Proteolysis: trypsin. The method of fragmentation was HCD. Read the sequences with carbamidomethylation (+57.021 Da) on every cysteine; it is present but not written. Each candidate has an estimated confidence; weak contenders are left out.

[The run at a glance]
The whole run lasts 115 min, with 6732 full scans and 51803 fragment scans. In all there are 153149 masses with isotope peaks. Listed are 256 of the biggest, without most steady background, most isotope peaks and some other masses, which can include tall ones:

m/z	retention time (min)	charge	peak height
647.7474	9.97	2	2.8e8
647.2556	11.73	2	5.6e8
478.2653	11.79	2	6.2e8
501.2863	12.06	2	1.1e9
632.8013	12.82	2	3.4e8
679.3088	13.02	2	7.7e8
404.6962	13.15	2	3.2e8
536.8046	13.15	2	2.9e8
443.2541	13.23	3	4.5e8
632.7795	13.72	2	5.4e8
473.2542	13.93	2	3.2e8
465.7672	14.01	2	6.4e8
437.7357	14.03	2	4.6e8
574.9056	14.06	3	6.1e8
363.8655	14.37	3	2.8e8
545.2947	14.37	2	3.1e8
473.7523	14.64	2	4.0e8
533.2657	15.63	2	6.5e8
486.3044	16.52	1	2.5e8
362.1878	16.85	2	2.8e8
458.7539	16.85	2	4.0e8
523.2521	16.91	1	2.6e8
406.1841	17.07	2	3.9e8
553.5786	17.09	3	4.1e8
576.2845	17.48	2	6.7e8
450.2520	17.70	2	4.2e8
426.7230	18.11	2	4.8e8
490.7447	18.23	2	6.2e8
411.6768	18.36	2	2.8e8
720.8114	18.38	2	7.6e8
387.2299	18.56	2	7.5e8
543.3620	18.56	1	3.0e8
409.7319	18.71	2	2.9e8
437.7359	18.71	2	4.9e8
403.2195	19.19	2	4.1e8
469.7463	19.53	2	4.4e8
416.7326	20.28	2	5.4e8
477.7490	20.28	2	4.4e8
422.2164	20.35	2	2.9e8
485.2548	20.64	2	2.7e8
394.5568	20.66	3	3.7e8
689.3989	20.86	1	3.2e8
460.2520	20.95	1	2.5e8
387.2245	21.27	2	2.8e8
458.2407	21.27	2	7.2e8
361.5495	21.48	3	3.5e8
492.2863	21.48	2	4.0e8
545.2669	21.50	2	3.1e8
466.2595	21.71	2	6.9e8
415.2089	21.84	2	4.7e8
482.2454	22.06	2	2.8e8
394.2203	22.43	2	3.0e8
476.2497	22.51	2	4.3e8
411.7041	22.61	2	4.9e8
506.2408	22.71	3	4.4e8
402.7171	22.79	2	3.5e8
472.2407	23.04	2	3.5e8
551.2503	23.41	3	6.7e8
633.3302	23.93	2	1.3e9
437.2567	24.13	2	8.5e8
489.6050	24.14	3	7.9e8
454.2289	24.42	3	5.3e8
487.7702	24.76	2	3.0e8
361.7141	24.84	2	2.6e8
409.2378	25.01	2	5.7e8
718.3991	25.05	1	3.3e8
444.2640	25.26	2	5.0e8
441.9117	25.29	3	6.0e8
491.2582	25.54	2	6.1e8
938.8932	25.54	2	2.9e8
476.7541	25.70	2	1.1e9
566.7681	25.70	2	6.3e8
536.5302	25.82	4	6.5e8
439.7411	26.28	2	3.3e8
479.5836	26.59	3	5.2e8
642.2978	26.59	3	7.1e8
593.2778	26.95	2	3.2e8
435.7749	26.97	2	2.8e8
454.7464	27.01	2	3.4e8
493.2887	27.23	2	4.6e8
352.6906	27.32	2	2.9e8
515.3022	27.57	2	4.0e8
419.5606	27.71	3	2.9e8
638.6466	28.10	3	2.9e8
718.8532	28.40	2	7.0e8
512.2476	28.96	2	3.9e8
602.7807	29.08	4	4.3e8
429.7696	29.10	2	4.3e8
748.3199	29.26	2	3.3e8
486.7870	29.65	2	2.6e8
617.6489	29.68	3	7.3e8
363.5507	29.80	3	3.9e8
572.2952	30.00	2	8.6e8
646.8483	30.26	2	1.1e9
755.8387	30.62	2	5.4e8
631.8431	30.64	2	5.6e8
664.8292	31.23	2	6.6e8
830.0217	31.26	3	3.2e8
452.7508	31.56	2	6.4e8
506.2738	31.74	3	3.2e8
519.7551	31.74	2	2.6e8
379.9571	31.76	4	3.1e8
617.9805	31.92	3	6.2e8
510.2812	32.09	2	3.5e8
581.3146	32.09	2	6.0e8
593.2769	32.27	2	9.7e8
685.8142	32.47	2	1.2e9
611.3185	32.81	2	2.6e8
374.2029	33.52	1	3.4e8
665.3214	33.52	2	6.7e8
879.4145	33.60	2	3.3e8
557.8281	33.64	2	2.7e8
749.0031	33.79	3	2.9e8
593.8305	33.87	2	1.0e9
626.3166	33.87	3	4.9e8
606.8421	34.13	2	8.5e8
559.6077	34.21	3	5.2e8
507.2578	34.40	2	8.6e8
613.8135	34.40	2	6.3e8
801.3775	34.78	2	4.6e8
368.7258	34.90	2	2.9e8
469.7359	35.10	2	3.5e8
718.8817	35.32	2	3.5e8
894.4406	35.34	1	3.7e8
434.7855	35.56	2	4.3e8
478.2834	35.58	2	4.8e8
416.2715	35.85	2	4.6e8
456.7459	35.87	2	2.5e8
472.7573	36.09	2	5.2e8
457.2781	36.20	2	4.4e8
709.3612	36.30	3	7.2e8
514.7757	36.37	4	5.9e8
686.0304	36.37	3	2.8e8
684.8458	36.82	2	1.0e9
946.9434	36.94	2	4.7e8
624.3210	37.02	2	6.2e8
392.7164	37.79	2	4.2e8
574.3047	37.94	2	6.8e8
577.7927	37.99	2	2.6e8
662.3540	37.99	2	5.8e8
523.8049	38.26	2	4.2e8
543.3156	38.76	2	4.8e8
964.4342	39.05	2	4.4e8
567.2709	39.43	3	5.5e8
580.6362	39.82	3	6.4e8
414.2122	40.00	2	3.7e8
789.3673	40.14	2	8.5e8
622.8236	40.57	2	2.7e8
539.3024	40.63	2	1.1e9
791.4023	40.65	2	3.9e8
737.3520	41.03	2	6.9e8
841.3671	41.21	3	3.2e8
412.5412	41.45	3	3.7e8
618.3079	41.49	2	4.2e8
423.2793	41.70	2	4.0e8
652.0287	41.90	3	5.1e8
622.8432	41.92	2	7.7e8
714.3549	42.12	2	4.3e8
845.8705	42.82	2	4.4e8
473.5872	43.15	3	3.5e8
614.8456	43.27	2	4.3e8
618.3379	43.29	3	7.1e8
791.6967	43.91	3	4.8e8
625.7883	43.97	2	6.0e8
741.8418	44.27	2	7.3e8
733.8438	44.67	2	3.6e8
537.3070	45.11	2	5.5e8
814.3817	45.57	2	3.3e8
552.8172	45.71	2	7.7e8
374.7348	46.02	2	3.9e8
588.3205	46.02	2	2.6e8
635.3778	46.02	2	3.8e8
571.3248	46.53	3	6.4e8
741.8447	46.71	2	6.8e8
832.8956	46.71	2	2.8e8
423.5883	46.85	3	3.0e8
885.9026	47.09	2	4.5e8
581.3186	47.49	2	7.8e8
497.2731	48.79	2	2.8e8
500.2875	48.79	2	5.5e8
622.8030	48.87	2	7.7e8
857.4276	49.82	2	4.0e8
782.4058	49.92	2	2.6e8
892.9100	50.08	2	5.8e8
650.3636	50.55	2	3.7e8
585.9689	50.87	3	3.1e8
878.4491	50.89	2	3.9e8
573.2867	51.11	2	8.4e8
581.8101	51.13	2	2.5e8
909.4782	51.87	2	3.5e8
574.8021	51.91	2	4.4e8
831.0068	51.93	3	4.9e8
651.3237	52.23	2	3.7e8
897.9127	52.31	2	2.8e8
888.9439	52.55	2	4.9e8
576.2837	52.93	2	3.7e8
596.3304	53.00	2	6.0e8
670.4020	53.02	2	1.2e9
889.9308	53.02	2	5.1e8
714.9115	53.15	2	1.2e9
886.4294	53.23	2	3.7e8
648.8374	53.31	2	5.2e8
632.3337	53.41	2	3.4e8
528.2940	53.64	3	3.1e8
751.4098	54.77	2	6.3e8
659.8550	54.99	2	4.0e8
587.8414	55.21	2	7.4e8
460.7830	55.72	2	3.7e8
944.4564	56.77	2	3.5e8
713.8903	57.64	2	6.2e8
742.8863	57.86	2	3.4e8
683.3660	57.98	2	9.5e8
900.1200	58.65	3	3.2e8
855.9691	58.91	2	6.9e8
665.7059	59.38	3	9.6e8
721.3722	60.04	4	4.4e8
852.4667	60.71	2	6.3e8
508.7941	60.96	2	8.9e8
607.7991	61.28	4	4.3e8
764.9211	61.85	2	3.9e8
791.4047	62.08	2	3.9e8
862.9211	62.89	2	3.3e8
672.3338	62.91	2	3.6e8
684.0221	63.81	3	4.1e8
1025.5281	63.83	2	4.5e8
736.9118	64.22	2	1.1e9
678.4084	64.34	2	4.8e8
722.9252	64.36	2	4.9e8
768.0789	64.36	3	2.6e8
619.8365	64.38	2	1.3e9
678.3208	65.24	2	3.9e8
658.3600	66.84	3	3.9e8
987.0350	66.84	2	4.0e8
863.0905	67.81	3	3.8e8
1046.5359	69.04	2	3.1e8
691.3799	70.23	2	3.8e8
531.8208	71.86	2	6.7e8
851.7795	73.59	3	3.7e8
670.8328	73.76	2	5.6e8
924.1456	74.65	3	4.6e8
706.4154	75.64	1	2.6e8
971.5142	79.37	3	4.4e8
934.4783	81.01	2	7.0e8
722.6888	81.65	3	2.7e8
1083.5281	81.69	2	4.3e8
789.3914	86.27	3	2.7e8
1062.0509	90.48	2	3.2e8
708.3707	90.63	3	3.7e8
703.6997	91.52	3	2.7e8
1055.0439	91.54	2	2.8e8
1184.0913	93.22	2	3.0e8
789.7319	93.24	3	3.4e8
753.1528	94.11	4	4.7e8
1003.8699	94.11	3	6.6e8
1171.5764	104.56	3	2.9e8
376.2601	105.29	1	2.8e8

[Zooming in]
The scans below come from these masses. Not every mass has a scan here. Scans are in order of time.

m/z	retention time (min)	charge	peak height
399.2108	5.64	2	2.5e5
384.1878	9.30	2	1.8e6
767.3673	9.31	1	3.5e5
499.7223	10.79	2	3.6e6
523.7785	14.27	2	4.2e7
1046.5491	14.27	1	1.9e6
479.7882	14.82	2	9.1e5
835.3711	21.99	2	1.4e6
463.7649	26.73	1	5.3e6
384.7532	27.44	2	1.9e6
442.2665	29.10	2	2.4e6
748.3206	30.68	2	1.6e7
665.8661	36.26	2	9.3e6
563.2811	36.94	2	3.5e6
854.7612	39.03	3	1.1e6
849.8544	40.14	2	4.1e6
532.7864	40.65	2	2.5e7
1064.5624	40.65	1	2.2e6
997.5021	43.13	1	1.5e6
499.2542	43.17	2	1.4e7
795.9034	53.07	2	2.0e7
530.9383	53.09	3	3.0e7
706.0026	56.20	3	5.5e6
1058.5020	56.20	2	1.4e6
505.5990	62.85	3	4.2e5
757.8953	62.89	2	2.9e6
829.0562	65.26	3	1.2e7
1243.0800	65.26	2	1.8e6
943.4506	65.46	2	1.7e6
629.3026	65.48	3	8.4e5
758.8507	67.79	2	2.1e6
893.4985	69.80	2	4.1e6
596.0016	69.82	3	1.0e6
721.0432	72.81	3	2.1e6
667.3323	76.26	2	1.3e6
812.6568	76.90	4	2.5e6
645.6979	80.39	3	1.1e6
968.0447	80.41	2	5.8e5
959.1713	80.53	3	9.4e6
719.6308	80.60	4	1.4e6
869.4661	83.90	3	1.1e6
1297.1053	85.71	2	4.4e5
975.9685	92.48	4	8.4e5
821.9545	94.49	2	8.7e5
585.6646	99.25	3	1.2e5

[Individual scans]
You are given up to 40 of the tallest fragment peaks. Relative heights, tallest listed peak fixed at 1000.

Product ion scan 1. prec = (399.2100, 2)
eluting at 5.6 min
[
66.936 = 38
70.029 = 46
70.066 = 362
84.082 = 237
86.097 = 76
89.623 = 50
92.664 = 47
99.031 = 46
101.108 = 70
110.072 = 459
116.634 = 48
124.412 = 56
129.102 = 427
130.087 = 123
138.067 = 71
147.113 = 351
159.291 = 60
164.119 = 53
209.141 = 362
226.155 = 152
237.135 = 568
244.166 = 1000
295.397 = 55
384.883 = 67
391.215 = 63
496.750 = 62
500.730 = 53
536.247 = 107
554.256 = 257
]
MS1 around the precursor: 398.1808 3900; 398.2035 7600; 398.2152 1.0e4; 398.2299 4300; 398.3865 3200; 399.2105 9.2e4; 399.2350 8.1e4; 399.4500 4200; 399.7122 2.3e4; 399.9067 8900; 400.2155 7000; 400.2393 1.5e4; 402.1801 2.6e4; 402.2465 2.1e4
Ions assigned:
147.113	y1
244.166	y2
237.135	b2
554.256	b5
129.102	y1-H2O
130.087	y1-NH3
226.155	y2-H2O
536.247	b5-H2O
209.141	a2
70.066	Imm-P
84.082	Imm-K-NH3
101.108	Imm-K
110.072	Imm-H
Ranking:
1. HVTTDPK, probability 90%

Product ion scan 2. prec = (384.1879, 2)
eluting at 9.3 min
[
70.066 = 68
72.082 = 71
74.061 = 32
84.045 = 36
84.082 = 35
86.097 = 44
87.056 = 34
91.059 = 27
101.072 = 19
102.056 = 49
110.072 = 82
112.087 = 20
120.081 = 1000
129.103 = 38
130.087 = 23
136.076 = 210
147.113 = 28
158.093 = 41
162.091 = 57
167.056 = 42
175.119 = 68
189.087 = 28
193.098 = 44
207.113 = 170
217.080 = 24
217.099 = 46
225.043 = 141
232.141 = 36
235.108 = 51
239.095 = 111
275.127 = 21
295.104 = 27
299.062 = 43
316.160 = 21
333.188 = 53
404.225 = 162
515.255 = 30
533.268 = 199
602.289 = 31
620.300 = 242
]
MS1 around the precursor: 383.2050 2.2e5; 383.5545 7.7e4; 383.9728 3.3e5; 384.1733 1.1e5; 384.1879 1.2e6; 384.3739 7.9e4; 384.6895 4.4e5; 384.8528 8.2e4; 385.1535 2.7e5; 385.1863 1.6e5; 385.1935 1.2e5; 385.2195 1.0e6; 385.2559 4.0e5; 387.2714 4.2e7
Ions assigned:
175.119	y1
232.141	y2
333.188	y3
404.225	y4
533.268	y5
620.300	y6
235.108	b2
158.093	y1-NH3
316.160	y3-NH3
515.255	y5-H2O
602.289	y6-H2O
217.099	b2-H2O
207.113	a2
74.061	Imm-T
84.045	Imm-E-H2O
102.056	Imm-E
112.087	Imm-R-NH3
120.081	Imm-F
Ranking:
1. FSEATGR, probability 99%

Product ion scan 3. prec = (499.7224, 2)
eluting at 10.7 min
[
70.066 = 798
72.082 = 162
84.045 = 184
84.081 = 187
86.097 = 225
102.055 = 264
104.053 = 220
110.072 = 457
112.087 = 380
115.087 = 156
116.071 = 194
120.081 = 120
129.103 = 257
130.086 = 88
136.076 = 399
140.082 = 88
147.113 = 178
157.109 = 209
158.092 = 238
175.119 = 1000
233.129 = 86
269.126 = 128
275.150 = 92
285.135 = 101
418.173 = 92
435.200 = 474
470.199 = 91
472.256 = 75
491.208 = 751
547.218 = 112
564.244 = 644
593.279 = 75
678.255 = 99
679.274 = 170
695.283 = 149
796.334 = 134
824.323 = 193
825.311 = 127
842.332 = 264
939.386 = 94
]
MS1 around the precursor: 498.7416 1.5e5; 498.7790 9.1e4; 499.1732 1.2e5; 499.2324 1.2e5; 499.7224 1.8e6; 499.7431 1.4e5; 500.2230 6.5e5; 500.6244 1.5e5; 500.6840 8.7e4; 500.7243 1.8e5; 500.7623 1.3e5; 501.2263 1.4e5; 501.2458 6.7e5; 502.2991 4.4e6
Ions assigned:
175.119	y1
679.274	y5
842.332	y6
435.200	b3
564.244	b4
695.283	b5
824.323	b6
157.109	y1-H2O
158.092	y1-NH3
825.311	y6-NH3
418.173	b3-NH3
547.218	b4-NH3
678.255	b5-NH3
796.334	a6
491.208	prec-NH3²⁺
84.045	Imm-E-H2O
102.055	Imm-E
104.053	Imm-M
112.087	Imm-R-NH3
136.076	Imm-Y
Ranking:
1. RYDEMER, probability 99%

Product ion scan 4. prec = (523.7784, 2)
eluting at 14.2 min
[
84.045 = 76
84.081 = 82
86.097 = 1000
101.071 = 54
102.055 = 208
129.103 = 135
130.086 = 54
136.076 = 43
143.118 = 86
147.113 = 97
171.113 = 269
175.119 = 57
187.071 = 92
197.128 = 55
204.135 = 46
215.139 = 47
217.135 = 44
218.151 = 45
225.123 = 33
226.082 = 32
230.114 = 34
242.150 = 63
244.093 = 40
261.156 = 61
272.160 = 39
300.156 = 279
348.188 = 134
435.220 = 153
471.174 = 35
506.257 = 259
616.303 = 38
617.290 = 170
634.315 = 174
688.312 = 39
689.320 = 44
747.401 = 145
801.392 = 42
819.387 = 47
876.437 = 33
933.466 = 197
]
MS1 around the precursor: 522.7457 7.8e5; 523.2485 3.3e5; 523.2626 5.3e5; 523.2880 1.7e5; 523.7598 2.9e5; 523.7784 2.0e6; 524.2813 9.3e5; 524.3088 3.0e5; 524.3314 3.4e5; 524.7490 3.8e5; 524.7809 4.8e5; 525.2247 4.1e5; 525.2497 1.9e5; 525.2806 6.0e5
Ions assigned:
147.113	y1
204.135	y2
261.156	y3
348.188	y4
435.220	y5
506.257	y6
634.315	y7
747.401	y8
876.437	y9
933.466	y10
171.113	b2
300.156	b3
129.103	y1-H2O
130.086	y1-NH3
616.303	y7-H2O
617.290	y7-NH3
143.118	a2
272.160	a3
187.071	GE internal
242.150	LQ internal
84.045	Imm-E-H2O
84.081	Imm-K-NH3
86.097	Imm-L/I
101.071	Imm-Q
102.055	Imm-E
Ranking:
1. LGELQASSGGK, probability 99%

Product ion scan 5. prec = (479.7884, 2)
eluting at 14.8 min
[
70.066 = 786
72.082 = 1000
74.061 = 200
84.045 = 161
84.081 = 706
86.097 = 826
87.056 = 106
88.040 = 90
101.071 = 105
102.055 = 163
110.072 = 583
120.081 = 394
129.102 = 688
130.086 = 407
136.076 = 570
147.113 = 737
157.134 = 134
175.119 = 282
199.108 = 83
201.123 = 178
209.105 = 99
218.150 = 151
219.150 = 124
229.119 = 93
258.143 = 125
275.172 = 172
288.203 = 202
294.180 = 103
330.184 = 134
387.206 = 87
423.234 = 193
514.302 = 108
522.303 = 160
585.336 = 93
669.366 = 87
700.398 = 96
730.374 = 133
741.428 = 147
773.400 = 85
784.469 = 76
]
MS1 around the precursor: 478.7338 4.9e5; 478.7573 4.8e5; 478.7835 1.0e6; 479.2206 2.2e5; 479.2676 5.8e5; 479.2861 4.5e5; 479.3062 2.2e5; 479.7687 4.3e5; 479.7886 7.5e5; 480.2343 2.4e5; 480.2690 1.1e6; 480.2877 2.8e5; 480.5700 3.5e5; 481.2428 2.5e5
Ions assigned:
147.113	y1
218.150	y2
275.172	y3
585.336	b5
741.428	b7
129.102	y1-H2O
130.086	y1-NH3
201.123	y2-NH3
258.143	y3-NH3
72.082	Imm-V
74.061	Imm-T
84.081	Imm-K-NH3
86.097	Imm-L/I
88.040	Imm-D
Ranking:
1. RDVLTVGAK, probability 98%

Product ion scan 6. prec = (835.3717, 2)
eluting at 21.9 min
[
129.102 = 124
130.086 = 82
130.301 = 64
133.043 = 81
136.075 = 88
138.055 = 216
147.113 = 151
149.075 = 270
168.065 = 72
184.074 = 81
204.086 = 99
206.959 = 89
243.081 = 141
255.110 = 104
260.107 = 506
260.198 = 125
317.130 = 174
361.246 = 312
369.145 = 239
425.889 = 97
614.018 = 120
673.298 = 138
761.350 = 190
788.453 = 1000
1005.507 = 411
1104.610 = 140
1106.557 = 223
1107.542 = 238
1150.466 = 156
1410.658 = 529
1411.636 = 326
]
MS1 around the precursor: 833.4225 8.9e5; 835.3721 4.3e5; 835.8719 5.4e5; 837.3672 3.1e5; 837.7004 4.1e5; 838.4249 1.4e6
Ions assigned:
147.113	y1
260.198	y2
361.246	y3
788.453	y8
1005.507	y10
1106.557	y11
1410.658	y14
260.107	b2
317.130	b3
129.102	y1-H2O
130.086	y1-NH3
761.350	y15-NH3²⁺
243.081	b2-NH3
133.043	Imm-C(cam)
Ranking:
1. MQGSCTGCPSSGVTLK, probability 99%

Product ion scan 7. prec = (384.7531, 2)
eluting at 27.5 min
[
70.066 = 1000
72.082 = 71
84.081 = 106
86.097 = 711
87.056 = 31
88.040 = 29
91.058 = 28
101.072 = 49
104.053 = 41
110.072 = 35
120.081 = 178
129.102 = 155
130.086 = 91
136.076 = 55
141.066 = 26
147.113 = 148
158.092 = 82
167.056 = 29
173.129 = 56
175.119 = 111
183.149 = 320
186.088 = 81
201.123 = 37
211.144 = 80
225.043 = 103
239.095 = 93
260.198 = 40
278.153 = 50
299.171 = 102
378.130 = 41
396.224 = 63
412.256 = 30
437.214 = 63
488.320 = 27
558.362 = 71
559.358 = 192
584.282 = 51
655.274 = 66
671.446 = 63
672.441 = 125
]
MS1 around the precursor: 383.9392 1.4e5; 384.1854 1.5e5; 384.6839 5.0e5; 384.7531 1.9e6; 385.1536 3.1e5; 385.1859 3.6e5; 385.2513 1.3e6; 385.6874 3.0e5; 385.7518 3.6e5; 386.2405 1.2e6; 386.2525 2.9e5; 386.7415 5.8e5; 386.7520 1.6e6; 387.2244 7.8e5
Ions assigned:
147.113	y1
260.198	y2
558.362	y6
671.446	y7
211.144	b2
396.224	b5
129.102	y1-H2O
130.086	y1-NH3
183.149	a2
186.088	AGG internal
299.171	LAGG internal
70.066	Imm-P
84.081	Imm-K-NH3
86.097	Imm-L/I
Ranking:
1. PLAGGLLK, probability 75%
2. NALPLLK, probability 20%
Different peptides fit this precursor.

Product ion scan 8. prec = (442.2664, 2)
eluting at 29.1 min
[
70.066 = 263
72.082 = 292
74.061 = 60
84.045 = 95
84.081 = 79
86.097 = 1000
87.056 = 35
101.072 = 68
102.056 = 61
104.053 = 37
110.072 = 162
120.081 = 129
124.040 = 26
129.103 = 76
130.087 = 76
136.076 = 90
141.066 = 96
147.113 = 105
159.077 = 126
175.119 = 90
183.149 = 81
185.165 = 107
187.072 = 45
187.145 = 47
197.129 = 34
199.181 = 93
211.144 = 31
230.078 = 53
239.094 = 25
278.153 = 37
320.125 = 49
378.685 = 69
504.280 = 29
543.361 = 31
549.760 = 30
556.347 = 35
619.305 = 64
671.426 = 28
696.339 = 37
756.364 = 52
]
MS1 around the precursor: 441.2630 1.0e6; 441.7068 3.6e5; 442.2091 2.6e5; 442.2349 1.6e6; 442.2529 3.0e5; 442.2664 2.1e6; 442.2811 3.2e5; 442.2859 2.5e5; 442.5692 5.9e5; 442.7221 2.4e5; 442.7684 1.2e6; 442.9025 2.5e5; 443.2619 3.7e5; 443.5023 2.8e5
Ions assigned: none
Ranking: unknown

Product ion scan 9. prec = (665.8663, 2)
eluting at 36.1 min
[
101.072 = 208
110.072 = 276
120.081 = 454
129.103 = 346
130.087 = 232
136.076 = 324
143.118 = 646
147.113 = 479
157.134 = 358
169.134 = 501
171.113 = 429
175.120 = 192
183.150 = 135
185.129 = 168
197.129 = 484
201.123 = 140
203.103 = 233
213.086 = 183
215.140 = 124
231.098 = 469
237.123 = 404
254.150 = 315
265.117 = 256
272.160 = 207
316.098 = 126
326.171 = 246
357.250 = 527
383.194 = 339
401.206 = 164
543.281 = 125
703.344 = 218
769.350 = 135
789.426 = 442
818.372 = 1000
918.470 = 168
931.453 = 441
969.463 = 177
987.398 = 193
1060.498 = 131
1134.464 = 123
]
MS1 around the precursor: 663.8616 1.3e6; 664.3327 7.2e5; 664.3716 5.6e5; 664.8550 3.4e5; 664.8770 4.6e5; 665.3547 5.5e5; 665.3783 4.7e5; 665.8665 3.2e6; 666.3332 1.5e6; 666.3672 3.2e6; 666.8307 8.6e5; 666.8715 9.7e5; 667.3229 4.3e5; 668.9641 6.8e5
Ions assigned:
147.113	y1
185.129	b2
543.281	b12²⁺
129.103	y1-H2O
130.087	y1-NH3
157.134	a2
110.072	Imm-H
Ranking:
1. AIGDHAGHVGLGVK, probability 45%

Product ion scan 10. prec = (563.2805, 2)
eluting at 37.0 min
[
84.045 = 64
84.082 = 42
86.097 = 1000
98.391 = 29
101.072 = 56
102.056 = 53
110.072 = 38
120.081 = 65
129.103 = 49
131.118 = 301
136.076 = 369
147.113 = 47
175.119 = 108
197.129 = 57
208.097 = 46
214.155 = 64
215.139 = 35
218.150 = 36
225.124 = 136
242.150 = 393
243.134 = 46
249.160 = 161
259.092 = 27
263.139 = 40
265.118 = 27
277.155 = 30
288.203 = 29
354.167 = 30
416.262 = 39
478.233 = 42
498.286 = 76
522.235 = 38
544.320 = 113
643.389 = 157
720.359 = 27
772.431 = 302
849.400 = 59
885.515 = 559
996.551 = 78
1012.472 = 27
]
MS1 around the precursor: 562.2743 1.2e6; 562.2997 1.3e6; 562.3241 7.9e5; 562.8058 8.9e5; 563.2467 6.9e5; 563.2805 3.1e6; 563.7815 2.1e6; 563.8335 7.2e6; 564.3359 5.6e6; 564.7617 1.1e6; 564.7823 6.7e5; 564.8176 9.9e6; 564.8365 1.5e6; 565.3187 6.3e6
Ions assigned:
147.113	y1
218.150	y2
478.233	y4
720.359	y6
849.400	y7
1012.472	y8
277.155	b2
129.103	y1-H2O
249.160	a2
84.045	Imm-E-H2O
84.082	Imm-K-NH3
86.097	Imm-L/I
102.056	Imm-E
136.076	Imm-Y
Ranking:
1. LYEEIMEAK, probability 99%

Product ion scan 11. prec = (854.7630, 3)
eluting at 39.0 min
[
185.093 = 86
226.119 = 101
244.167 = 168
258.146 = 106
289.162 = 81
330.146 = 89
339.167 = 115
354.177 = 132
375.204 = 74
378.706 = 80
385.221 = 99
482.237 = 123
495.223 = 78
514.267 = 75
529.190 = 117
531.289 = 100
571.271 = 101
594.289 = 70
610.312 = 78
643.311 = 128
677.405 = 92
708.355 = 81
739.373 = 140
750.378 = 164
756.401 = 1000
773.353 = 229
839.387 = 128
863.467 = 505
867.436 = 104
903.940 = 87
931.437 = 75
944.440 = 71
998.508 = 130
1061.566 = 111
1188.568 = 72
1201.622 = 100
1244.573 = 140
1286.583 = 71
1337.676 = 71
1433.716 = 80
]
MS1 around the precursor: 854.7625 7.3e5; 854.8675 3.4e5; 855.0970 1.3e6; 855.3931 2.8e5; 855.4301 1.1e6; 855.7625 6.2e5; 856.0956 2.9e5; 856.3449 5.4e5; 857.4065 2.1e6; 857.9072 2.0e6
Ions assigned:
531.289	y4
756.401	y6
378.706	y6²⁺
998.508	y8
1244.573	y10
677.405	b7
863.467	b9
1061.566	b11
1433.716	b15
258.146	y2-NH3
385.221	y3-H2O
514.267	y4-NH3
739.373	y6-NH3
867.436	y7-NH3
1201.622	b13-H2O
226.119	QP internal
354.177	QPQ internal
482.237	QPQQ internal
571.271	PTGTVD internal
Ranking:
1. LPIGPAQGEPTGTVDMNQPQQQQK, probability 90%

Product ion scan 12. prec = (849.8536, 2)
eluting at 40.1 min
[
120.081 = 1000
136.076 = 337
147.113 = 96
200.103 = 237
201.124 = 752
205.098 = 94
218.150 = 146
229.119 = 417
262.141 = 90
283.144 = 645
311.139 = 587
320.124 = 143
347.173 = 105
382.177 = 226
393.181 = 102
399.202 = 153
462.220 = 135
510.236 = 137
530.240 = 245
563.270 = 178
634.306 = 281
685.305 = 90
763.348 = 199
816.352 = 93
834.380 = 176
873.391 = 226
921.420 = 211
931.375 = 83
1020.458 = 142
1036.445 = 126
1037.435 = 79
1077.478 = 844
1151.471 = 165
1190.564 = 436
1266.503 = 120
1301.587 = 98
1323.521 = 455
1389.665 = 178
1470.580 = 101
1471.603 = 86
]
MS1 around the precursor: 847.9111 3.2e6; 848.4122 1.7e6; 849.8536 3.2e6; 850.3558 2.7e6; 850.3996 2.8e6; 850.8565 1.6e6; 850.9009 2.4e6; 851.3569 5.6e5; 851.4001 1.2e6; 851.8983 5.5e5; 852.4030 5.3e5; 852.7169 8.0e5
Ions assigned:
147.113	y1
218.150	y2
462.220	y4
563.270	y5
634.306	y6
763.348	y7
834.380	y8
921.420	y9
1036.445	y10
1151.471	y11
1266.503	y12
1323.521	y13
1470.580	y14
229.119	b2
201.124	a2
205.098	FG internal
320.124	FGD internal
120.081	Imm-F
Ranking:
1. DLFGDDDSAEATDEAK, probability 99%
Likely also present: YFAQIGFSQQHMDK (2+, m/z 850.40): y2 262.141, b2 311.139, b3 382.177, y3 393.181, b4 510.236, y4 530.240, y7 873.391, y8 1020.458, y9 1077.478, y10 1190.564, y12 1389.665

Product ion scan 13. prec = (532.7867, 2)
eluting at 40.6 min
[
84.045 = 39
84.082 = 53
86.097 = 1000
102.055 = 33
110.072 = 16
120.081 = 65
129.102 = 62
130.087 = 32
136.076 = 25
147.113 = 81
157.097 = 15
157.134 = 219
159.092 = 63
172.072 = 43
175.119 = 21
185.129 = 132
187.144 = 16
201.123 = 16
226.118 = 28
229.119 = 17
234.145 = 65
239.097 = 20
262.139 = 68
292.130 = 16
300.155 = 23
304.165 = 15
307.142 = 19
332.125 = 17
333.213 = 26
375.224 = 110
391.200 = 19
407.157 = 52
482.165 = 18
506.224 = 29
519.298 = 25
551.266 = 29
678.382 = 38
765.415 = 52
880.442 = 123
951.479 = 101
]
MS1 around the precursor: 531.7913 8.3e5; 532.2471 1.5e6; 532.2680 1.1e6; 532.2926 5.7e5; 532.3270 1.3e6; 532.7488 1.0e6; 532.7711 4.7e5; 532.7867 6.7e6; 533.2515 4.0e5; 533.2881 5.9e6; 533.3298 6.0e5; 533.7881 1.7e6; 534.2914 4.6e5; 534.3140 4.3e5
Ions assigned:
147.113	y1
262.139	y2
375.224	y3
678.382	y6
765.415	y7
880.442	y8
951.479	y9
185.129	b2
300.155	b3
129.102	y1-H2O
130.087	y1-NH3
157.134	a2
157.097	GV internal
201.123	LD-CO internal
229.119	LD internal
292.130	SFG internal
304.165	FGV internal
391.200	SFGV internal
407.157	DSFG internal
84.082	Imm-K-NH3
86.097	Imm-L/I
120.081	Imm-F
Ranking:
1. IADSFGVLDK, probability 99%

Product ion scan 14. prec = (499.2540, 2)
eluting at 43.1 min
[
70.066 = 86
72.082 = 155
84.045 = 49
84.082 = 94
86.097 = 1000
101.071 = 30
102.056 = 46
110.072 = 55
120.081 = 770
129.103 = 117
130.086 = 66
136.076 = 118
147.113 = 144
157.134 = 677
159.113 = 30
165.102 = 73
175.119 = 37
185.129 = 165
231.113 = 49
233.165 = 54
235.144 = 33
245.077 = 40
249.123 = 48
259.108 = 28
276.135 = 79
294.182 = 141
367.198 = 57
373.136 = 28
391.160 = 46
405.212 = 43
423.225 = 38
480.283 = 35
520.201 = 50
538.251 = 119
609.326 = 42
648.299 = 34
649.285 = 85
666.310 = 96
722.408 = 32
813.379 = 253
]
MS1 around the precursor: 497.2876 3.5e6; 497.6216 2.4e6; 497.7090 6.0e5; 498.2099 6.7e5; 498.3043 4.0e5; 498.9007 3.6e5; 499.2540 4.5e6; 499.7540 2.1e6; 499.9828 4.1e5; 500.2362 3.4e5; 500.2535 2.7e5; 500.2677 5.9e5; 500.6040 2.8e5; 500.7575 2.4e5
Ions assigned:
147.113	y1
294.182	y2
423.225	y3
538.251	y4
666.310	y5
813.379	y6
185.129	b2
129.103	y1-H2O
130.086	y1-NH3
405.212	y3-H2O
648.299	y5-H2O
649.285	y5-NH3
157.134	a2
245.077	DE internal
276.135	FQ internal
373.136	QDE internal
391.160	FQD internal
520.201	FQDE internal
84.045	Imm-E-H2O
84.082	Imm-K-NH3
86.097	Imm-L/I
101.071	Imm-Q
102.056	Imm-E
120.081	Imm-F
Ranking:
1. ALFQDEFK, probability 99%

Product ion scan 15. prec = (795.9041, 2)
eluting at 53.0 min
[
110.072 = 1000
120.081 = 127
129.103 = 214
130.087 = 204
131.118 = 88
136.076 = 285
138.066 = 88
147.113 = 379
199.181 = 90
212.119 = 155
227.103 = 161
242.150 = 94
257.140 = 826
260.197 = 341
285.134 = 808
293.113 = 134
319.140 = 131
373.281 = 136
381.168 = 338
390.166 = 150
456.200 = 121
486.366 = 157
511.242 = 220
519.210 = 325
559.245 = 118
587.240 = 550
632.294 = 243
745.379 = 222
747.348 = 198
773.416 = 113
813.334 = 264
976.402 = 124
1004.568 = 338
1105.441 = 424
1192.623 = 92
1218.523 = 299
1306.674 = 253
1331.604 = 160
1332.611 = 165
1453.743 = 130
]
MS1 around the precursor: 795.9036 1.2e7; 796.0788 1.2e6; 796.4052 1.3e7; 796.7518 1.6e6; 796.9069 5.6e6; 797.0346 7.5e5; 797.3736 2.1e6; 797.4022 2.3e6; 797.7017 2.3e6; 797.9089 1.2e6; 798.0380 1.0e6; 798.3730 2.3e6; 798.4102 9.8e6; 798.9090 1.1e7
Ions assigned:
147.113	y1
260.197	y2
373.281	y3
486.366	y4
1004.568	y8
1192.623	y10
1306.674	y11
1453.743	y12
285.134	b2
456.200	b4
587.240	b5
813.334	b7
976.402	b8
1105.441	b9
1218.523	b10
1331.604	b11
129.103	y1-H2O
130.087	y1-NH3
381.168	b3-H2O
257.140	a2
559.245	a5
227.103	PE internal
293.113	EY internal
319.140	FNG internal
390.166	PEY internal
519.210	PEYE internal
632.294	PEYEL internal
745.379	PEYELL internal
110.072	Imm-H
120.081	Imm-F
136.076	Imm-Y
1332.611	b11 isotope
Ranking:
1. HFNGMPEYELLIK, probability 99%

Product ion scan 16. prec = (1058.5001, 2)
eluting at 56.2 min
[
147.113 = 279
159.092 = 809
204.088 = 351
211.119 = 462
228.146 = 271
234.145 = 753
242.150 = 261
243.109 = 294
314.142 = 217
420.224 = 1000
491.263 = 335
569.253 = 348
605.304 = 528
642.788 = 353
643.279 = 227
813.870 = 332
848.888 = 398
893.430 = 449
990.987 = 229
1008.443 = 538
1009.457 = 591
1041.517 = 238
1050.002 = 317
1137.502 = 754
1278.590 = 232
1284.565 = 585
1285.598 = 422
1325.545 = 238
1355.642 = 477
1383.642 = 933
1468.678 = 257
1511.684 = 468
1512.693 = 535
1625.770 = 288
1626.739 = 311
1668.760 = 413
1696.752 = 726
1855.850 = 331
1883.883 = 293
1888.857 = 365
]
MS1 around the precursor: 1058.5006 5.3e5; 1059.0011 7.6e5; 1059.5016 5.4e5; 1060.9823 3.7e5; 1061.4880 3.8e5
Ions assigned:
147.113	y1
234.145	y2
420.224	y3
491.263	y4
605.304	y5
1888.857	y15
228.146	b2
893.430	b7
1008.443	b8
1137.502	b9
569.253	b9²⁺
1284.565	b10
642.788	b10²⁺
1383.642	b11
1511.684	b12
1696.752	b14
848.888	b14²⁺
211.119	b2-NH3
1355.642	a11
243.109	QN internal
159.092	Imm-W
1512.693	b12 isotope
Ranking:
1. ARPQNYYDEFVQNAWSK, probability 99%

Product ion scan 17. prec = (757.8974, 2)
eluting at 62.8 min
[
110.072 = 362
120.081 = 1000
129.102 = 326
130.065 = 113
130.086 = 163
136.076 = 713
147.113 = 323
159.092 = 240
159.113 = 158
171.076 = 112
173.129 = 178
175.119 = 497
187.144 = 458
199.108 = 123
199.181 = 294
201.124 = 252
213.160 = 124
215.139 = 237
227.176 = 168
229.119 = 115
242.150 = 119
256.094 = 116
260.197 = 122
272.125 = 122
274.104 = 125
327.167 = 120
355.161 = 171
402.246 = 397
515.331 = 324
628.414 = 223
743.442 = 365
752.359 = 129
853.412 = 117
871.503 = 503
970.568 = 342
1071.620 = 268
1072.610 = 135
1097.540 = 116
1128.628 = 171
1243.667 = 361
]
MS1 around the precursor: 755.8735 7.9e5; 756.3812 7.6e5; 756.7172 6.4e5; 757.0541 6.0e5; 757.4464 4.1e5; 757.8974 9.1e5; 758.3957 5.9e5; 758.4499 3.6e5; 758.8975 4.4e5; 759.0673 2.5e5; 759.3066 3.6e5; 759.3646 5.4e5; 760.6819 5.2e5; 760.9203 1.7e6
Ions assigned:
175.119	y1
402.246	y4
515.331	y5
628.414	y6
743.442	y7
871.503	y8
970.568	y9
1071.620	y10
1243.667	y12
272.125	b3
256.094	N(+0.98)GT-H2O internal
274.104	N(+0.98)GT internal
Ranking:
1. GDVN(+0.98)GTVQDILGGIR, probability 90%

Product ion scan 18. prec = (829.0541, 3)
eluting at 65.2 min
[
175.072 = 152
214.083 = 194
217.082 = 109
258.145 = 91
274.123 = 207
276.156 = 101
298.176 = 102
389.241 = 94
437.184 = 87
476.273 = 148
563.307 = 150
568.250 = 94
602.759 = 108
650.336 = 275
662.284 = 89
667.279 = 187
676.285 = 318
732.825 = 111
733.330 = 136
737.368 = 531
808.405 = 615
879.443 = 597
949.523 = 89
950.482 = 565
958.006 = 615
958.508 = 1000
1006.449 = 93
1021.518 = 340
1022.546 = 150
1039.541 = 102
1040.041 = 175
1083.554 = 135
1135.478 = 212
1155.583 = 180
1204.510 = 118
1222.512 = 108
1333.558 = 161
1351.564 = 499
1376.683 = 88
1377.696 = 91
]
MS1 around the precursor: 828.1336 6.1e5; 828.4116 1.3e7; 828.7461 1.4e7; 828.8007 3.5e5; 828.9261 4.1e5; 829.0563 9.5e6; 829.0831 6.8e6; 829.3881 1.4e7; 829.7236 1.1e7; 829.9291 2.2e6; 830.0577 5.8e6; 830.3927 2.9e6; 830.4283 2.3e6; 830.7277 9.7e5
Ions assigned:
276.156	y2
389.241	y3
476.273	y4
563.307	y5
650.336	y6
737.368	y7
808.405	y8
879.443	y9
950.482	y10
1021.518	y11
274.123	b2
437.184	b3
1006.449	b8
1135.478	b9
568.250	b9²⁺
1222.512	b10
1351.564	b11
676.285	b11²⁺
732.825	b12²⁺
258.145	y2-H2O
1204.510	b10-H2O
602.759	b10-H2O²⁺
1333.558	b11-H2O
667.279	b11-H2O²⁺
175.072	SS internal
217.082	ES internal
733.330	b12²⁺ isotope
Ranking:
1. LCYVAHDFESELAAAASSSSLEK, probability 90%

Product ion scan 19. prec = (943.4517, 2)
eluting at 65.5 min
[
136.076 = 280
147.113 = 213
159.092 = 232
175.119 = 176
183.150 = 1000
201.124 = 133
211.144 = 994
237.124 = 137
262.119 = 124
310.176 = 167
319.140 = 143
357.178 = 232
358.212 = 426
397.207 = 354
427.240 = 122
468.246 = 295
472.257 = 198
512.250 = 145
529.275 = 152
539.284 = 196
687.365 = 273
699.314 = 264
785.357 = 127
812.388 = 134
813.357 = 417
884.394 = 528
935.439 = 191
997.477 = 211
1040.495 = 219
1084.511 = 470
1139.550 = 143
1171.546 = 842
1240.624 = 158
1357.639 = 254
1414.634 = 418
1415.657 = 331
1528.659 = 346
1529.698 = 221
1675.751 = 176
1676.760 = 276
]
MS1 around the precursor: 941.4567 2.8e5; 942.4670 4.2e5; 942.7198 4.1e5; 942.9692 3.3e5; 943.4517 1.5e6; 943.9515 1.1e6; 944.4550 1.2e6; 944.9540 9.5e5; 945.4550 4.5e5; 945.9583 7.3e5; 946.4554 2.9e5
Ions assigned:
147.113	y1
310.176	y2
397.207	y3
468.246	y4
539.284	y5
699.314	y6
813.357	y7
884.394	y8
997.477	y9
1084.511	y10
1171.546	y11
1414.634	y13
1675.751	y15
211.144	b2
358.212	b3
472.257	b4
529.275	b5
512.250	b5-NH3
785.357	b7-NH3
183.150	a2
201.124	SL internal
262.119	FN internal
319.140	FNG internal
136.076	Imm-Y
159.092	Imm-W
1676.760	y15 isotope
Ranking:
1. PLFNGWSSLANCAASYK, probability 99%

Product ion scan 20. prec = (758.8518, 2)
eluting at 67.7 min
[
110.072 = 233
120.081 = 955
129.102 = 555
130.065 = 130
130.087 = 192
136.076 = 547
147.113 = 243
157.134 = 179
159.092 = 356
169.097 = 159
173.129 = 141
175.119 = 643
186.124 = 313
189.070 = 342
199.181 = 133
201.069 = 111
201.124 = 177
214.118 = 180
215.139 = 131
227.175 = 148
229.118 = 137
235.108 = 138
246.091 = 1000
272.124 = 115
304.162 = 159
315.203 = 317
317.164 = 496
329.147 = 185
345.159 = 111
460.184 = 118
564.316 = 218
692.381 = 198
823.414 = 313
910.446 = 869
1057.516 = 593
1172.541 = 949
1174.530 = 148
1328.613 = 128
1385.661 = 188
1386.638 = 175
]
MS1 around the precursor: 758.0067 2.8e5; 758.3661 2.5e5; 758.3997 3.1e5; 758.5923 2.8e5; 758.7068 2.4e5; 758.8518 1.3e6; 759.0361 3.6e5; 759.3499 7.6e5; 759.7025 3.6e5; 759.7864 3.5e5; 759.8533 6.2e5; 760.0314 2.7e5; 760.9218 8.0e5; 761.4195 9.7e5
Ions assigned:
175.119	y1
304.162	y2
564.316	y4
692.381	y5
823.414	y6
910.446	y7
1057.516	y8
1172.541	y9
1385.661	y12
189.070	b2
246.091	b3
345.159	b4
460.184	b5
317.164	a4
214.118	GGV internal
235.108	FS internal
272.124	GVD internal
329.147	GGVD internal
120.081	Imm-F
Ranking:
1. MGGVDFSMQFLER, probability 99%

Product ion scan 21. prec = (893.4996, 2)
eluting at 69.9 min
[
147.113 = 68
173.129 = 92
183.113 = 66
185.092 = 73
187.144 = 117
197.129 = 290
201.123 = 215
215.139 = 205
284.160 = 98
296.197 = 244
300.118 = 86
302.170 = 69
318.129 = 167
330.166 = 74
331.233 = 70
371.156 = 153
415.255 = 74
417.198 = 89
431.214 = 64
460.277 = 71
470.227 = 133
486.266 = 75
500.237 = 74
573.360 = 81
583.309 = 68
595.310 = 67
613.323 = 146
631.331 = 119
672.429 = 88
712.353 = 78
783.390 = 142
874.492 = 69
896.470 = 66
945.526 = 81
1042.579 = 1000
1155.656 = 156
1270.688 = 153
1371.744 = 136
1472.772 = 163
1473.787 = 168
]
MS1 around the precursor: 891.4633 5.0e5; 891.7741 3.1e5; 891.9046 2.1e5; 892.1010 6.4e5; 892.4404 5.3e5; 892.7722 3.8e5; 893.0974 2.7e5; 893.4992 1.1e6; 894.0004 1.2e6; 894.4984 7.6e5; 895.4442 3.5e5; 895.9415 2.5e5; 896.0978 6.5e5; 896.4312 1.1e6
Ions assigned:
147.113	y1
331.233	y3
460.277	y4
573.360	y5
672.429	y6
874.492	y8
945.526	y9
1042.579	y10
1155.656	y11
1270.688	y12
1371.744	y13
1472.772	y14
215.139	b2
415.255	b4
631.331	b6
197.129	b2-H2O
296.197	b3-H2O
613.323	b6-H2O
187.144	a2
173.129	TV-CO internal
183.113	TV-H2O internal
201.123	TV internal
284.160	TVT-H2O internal
300.118	TTD-H2O internal
302.170	TVT internal
318.129	TTD internal
330.166	TDL internal
371.156	PASD internal
417.198	VTTD internal
431.214	TTDL internal
470.227	PASDV internal
583.309	PASDVL internal
1473.787	y14 isotope
Ranking:
1. ITVTTDLPASDVLEALK, probability 99%

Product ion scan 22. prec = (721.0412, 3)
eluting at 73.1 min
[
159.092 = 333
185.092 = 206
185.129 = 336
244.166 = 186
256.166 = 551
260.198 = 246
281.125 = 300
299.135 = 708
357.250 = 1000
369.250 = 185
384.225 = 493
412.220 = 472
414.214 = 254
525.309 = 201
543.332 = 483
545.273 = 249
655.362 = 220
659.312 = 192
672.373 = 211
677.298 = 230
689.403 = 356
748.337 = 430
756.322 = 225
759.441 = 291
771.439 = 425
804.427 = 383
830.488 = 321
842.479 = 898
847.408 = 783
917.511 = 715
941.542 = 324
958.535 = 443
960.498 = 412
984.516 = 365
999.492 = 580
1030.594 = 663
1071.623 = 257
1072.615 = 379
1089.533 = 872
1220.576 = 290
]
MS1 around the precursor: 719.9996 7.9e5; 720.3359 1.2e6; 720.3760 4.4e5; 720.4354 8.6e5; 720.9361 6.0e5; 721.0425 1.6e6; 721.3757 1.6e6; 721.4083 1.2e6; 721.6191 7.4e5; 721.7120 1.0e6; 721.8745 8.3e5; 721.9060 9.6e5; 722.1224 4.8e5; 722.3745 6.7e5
Ions assigned:
260.198	y2
357.250	y3
543.332	y4
672.373	y5
771.439	y6
842.479	y7
941.542	y8
677.298	b7
748.337	b8
847.408	b9
960.498	b10
1089.533	b11
545.273	b11²⁺
1220.576	b12
999.492	b19-NH3²⁺
159.092	Imm-W
Ranking:
1. AADGPHQAVLEMVAVEWPLK, probability 99%

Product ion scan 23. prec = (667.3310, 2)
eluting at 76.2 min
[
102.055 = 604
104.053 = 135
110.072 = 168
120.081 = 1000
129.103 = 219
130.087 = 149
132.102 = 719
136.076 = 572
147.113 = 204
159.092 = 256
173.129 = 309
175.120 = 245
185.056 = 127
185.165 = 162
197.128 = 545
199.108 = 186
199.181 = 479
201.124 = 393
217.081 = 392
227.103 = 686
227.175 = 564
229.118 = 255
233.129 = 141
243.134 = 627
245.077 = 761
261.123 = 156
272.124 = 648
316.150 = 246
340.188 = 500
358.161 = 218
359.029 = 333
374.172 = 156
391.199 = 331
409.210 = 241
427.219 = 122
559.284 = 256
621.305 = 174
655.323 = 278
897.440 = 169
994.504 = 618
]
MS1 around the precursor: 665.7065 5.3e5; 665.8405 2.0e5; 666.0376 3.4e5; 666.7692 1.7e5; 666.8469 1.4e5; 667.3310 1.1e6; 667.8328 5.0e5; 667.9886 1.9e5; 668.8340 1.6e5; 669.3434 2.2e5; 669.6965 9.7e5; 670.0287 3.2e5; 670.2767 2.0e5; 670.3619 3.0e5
Ions assigned:
132.102	y1
272.124	b3
243.134	y2-H2O
358.161	y3-H2O
897.440	y8-H2O
129.103	a2
316.150	SID internal
340.188	PEL internal
374.172	FPE internal
427.219	PELS internal
102.055	Imm-E
120.081	Imm-F
Ranking:
1. VGDFPELSIDEI, probability 60%

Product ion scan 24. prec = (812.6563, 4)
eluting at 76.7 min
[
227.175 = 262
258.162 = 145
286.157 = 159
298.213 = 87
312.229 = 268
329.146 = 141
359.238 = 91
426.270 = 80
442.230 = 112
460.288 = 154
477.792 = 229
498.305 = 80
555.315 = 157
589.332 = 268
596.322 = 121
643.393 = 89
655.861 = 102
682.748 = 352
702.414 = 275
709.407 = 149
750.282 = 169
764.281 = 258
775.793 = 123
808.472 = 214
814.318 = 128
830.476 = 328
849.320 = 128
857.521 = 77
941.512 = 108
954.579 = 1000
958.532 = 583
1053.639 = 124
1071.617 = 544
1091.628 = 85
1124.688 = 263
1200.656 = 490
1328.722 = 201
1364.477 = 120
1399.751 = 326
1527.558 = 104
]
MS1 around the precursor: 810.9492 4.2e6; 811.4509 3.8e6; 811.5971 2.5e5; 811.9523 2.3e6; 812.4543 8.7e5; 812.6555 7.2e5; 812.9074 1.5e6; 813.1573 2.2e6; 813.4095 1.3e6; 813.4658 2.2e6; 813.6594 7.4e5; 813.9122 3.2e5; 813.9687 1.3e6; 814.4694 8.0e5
Ions assigned:
643.393	y5
857.521	y7
954.579	y8
477.792	y8²⁺
1053.639	y9
1124.688	y10
312.229	b3
498.305	b4
596.322	PTLHF internal
709.407	PTLHFL internal
Ranking:
1. VIVWPTDEMCSHGYADYVAVPTLHFLVK, probability 90%
Likely also present: LLAQELQQLETALR (2+, m/z 813.47): b2 227.175, b3 298.213, y3 359.238, b4 426.270, y4 460.288, b5 555.315, y5 589.332, y6 702.414, y7 830.476, y8 958.532, y9 1071.617, y10 1200.656, y11 1328.722, y12 1399.751

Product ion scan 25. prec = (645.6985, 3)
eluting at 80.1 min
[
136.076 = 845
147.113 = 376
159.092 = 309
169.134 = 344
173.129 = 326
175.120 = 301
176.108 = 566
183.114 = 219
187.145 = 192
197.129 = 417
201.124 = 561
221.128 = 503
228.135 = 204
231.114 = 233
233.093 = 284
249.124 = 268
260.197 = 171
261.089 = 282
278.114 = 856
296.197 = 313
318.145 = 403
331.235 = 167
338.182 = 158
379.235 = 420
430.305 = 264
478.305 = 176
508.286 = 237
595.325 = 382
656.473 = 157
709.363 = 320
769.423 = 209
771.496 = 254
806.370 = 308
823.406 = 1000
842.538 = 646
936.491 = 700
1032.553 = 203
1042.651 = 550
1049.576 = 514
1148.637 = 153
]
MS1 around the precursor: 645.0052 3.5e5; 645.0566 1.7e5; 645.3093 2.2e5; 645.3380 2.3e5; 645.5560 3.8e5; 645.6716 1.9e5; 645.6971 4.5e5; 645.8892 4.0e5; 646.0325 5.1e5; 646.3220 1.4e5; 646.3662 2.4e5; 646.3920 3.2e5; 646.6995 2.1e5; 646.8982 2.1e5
Ions assigned:
175.120	y1
338.182	y2
508.286	y4
595.325	y5
709.363	y6
823.406	y7
936.491	y8
1049.576	y9
1148.637	y10
278.114	b2
1032.553	y9-NH3
261.089	b2-NH3
769.423	b7-H2O
169.134	PV-CO internal
173.129	VT-CO internal
183.114	VT-H2O internal
197.129	PV internal
201.124	VT internal
228.135	NL internal
296.197	PVV internal
136.076	Imm-Y
Ranking:
1. YNLPVVTVIINNSGIYR, probability 99%

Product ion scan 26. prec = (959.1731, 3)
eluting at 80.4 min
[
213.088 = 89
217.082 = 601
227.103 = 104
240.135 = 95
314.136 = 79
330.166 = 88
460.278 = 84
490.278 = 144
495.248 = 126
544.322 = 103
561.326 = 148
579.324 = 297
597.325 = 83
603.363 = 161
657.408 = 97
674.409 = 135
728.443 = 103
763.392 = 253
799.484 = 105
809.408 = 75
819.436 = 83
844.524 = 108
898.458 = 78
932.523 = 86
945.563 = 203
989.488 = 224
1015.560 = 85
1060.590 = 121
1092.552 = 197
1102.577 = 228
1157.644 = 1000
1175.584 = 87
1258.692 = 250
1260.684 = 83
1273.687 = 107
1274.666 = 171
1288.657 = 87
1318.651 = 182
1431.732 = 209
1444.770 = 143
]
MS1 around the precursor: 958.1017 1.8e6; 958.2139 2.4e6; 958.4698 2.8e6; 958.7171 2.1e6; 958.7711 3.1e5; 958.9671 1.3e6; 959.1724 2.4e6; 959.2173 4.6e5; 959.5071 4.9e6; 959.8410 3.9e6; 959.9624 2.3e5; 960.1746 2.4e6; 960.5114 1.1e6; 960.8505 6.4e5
Ions assigned:
460.278	y4
561.326	y5
674.409	y6
844.524	y8
945.563	y9
1060.590	y10
1157.644	y11
579.324	y11²⁺
1258.692	y12
1444.770	y13
217.082	b2
330.166	b3
819.436	b8
932.523	b9
1092.552	b10
1318.651	b12
1431.732	b13
809.408	b14²⁺
213.088	PD internal
227.103	PE internal
240.135	PAA internal
314.136	TPD internal
490.278	PAAIH internal
597.325	PDTGLL internal
603.363	PAAIHL internal
Ranking:
1. SEIPAAIHLCPEIWTPDTGLLTEALK, probability 99%

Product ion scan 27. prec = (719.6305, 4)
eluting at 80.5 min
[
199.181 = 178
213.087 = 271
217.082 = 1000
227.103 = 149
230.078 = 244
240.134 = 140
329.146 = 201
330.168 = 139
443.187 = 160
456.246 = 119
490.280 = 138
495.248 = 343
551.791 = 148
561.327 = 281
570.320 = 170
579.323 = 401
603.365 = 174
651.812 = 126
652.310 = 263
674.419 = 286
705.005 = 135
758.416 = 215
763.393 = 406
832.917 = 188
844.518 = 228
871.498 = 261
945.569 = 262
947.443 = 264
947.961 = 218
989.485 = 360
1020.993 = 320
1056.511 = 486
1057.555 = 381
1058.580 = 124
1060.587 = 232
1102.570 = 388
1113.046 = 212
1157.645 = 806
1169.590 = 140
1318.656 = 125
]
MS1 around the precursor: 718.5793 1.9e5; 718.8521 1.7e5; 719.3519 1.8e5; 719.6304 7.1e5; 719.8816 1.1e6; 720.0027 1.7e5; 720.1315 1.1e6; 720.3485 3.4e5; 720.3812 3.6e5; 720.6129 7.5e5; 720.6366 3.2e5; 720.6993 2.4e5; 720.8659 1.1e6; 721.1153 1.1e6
The same neutral mass as scan 26, at another charge and at about the same time. Shared peaks include that scan's b12, y5, y6, y8, y9, y10, y11 and y11²⁺.
Ions assigned:
561.327	y5
674.419	y6
844.518	y8
945.569	y9
1060.587	y10
1157.645	y11
579.323	y11²⁺
217.082	b2
330.168	b3
1318.656	b12
570.320	y11-H2O²⁺
240.134	PAA internal
490.280	PAAIH internal
603.365	PAAIHL internal
Ranking:
1. SEIPAAIHLCPEIWTPDTGLLTEALK, probability 90%
Likely also present: VNDNVLIAFGGDHADFHWLQNVIER (4+, m/z 720.61): b3 329.146, b4 443.187, y6 758.416, y7 871.498

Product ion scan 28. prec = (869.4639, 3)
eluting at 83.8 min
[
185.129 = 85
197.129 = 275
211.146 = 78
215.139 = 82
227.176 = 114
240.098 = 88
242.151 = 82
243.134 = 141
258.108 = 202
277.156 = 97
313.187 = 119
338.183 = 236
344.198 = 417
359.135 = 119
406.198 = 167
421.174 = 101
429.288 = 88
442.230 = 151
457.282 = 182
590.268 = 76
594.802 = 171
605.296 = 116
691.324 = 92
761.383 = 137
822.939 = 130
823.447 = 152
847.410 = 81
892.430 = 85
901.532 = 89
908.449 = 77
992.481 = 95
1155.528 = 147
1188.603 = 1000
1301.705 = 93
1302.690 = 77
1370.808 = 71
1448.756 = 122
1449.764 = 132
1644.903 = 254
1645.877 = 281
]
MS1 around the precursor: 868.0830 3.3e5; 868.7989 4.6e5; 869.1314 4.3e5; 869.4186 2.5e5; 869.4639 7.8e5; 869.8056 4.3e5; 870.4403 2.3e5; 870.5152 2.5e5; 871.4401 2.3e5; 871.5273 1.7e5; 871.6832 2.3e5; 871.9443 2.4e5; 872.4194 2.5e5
Ions assigned: none
Ranking: unassigned

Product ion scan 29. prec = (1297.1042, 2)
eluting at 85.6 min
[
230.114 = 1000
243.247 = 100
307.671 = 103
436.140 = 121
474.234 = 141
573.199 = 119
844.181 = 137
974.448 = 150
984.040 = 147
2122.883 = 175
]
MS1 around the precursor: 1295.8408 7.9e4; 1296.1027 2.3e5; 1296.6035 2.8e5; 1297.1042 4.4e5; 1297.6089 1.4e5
Ions assigned:
230.114	b2
Ranking:
1. TQCDLCGVKFTRGPEN(+0.98)YFSPSK as its M+1 isotope, probability 35%
2. TQCDLCGVKFTRGPENYFSPSK as its M+2 isotope, probability 25%
The 1 Da shift has two readings: isotope or deamidation.

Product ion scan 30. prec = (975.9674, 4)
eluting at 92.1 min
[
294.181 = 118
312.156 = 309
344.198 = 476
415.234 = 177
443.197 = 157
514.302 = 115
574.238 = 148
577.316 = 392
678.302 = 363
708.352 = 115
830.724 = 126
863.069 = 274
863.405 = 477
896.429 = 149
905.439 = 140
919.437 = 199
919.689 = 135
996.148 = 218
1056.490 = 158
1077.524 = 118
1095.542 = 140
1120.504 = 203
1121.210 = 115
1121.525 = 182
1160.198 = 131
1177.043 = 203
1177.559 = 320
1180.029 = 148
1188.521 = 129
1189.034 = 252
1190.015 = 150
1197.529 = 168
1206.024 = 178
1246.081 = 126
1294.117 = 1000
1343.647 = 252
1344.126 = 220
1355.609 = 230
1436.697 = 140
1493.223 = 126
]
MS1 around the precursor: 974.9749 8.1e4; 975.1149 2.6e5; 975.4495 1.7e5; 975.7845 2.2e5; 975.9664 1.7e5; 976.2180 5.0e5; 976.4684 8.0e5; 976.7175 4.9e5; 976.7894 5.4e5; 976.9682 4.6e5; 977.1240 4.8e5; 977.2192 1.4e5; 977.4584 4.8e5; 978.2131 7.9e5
Ions assigned:
1355.609	y12
678.302	y12²⁺
905.439	y16²⁺
1120.504	y20²⁺
1177.043	y21²⁺
830.724	y22³⁺
1294.117	y23²⁺
863.069	y23³⁺
1343.647	y24²⁺
1493.223	y27²⁺
896.429	y16-H2O²⁺
312.156	PVD internal
443.197	PVDM internal
574.238	PVDMM internal
863.405	y23³⁺ isotope
Ranking:
1. AGTPVDMMIDAIVPHLEEGDIIIDGGNSEYTDSNRR, probability 60%

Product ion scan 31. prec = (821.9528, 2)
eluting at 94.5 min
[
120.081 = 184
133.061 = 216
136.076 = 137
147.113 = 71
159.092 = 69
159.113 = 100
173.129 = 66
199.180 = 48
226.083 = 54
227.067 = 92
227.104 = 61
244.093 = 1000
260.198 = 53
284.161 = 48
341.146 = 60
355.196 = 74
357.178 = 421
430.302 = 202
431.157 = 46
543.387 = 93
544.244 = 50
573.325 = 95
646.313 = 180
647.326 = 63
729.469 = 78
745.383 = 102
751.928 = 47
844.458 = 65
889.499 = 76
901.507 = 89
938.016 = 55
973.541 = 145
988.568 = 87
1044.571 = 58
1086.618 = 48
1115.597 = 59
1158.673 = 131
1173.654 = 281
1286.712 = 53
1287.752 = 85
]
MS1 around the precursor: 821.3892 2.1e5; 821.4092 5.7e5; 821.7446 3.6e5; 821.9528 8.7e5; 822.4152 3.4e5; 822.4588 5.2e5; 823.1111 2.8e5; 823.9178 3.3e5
Ions assigned:
147.113	y1
260.198	y2
430.302	y4
543.387	y5
729.469	y6
973.541	y8
1086.618	y9
1173.654	y10
244.093	b2
357.178	b3
226.083	b2-H2O
227.067	b2-NH3
431.157	DEW internal
544.244	IDEW internal
159.092	Imm-W
Ranking:
1. DQLISIDEWIGLLK, probability 90%

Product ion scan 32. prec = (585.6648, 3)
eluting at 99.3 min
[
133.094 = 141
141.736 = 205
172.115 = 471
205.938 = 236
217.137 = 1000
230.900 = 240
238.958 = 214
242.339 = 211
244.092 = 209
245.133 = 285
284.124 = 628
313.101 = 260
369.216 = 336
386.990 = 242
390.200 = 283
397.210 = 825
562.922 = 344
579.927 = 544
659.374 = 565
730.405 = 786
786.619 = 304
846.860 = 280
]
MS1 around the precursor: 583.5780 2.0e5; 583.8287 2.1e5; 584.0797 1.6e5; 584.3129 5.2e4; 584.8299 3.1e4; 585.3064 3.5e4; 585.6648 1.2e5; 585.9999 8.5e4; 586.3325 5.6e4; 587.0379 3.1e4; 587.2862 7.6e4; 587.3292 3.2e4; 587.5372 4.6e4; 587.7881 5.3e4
Ions assigned:
390.200	y3
659.374	y6
730.405	y7
245.133	b2
217.137	a2
284.124	PAD internal
397.210	IPAD internal
Ranking:
1. MIPADIIASIAGLVNEK, probability 90%

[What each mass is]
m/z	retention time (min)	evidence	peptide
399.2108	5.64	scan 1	HVTTDPK
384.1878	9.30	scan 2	FSEATGR
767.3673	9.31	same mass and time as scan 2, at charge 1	FSEATGR
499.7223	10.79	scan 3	RYDEMER
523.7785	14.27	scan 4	LGELQASSGGK
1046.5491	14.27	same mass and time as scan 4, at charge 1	LGELQASSGGK
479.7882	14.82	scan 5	RDVLTVGAK
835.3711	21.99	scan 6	MQGSCTGCPSSGVTLK
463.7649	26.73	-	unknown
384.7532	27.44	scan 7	PLAGGLLK (uncertain)
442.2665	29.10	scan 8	unknown
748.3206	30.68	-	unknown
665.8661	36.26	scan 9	AIGDHAGHVGLGVK (only a guess)
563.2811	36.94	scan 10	LYEEIMEAK
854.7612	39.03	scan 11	LPIGPAQGEPTGTVDMNQPQQQQK
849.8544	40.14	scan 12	DLFGDDDSAEATDEAK
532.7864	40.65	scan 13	IADSFGVLDK
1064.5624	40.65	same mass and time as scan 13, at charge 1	IADSFGVLDK
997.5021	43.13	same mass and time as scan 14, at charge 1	ALFQDEFK
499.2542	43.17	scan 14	ALFQDEFK
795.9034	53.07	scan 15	HFNGMPEYELLIK
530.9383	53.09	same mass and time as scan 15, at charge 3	HFNGMPEYELLIK
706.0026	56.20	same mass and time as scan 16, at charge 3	ARPQNYYDEFVQNAWSK
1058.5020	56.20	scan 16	ARPQNYYDEFVQNAWSK
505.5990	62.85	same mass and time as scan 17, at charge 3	GDVN(+0.98)GTVQDILGGIR
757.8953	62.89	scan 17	GDVN(+0.98)GTVQDILGGIR
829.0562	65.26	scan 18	LCYVAHDFESELAAAASSSSLEK
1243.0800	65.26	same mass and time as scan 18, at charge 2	LCYVAHDFESELAAAASSSSLEK
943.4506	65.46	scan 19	PLFNGWSSLANCAASYK
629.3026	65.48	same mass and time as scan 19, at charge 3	PLFNGWSSLANCAASYK
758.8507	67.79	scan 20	MGGVDFSMQFLER
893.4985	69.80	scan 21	ITVTTDLPASDVLEALK
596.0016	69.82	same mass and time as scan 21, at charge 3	ITVTTDLPASDVLEALK
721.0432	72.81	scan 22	AADGPHQAVLEMVAVEWPLK
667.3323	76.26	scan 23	VGDFPELSIDEI (uncertain)
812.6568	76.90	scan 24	VIVWPTDEMCSHGYADYVAVPTLHFLVK
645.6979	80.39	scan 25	YNLPVVTVIINNSGIYR
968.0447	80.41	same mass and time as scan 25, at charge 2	YNLPVVTVIINNSGIYR
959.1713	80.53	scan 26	SEIPAAIHLCPEIWTPDTGLLTEALK
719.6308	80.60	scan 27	SEIPAAIHLCPEIWTPDTGLLTEALK
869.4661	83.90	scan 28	unknown
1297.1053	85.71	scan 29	TQCDLCGVKFTRGPEN(+0.98)YFSPSK as its M+1 isotope (only a guess)
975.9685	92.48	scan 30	AGTPVDMMIDAIVPHLEEGDIIIDGGNSEYTDSNRR (uncertain)
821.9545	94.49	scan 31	DQLISIDEWIGLLK
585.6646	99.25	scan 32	MIPADIIASIAGLVNEK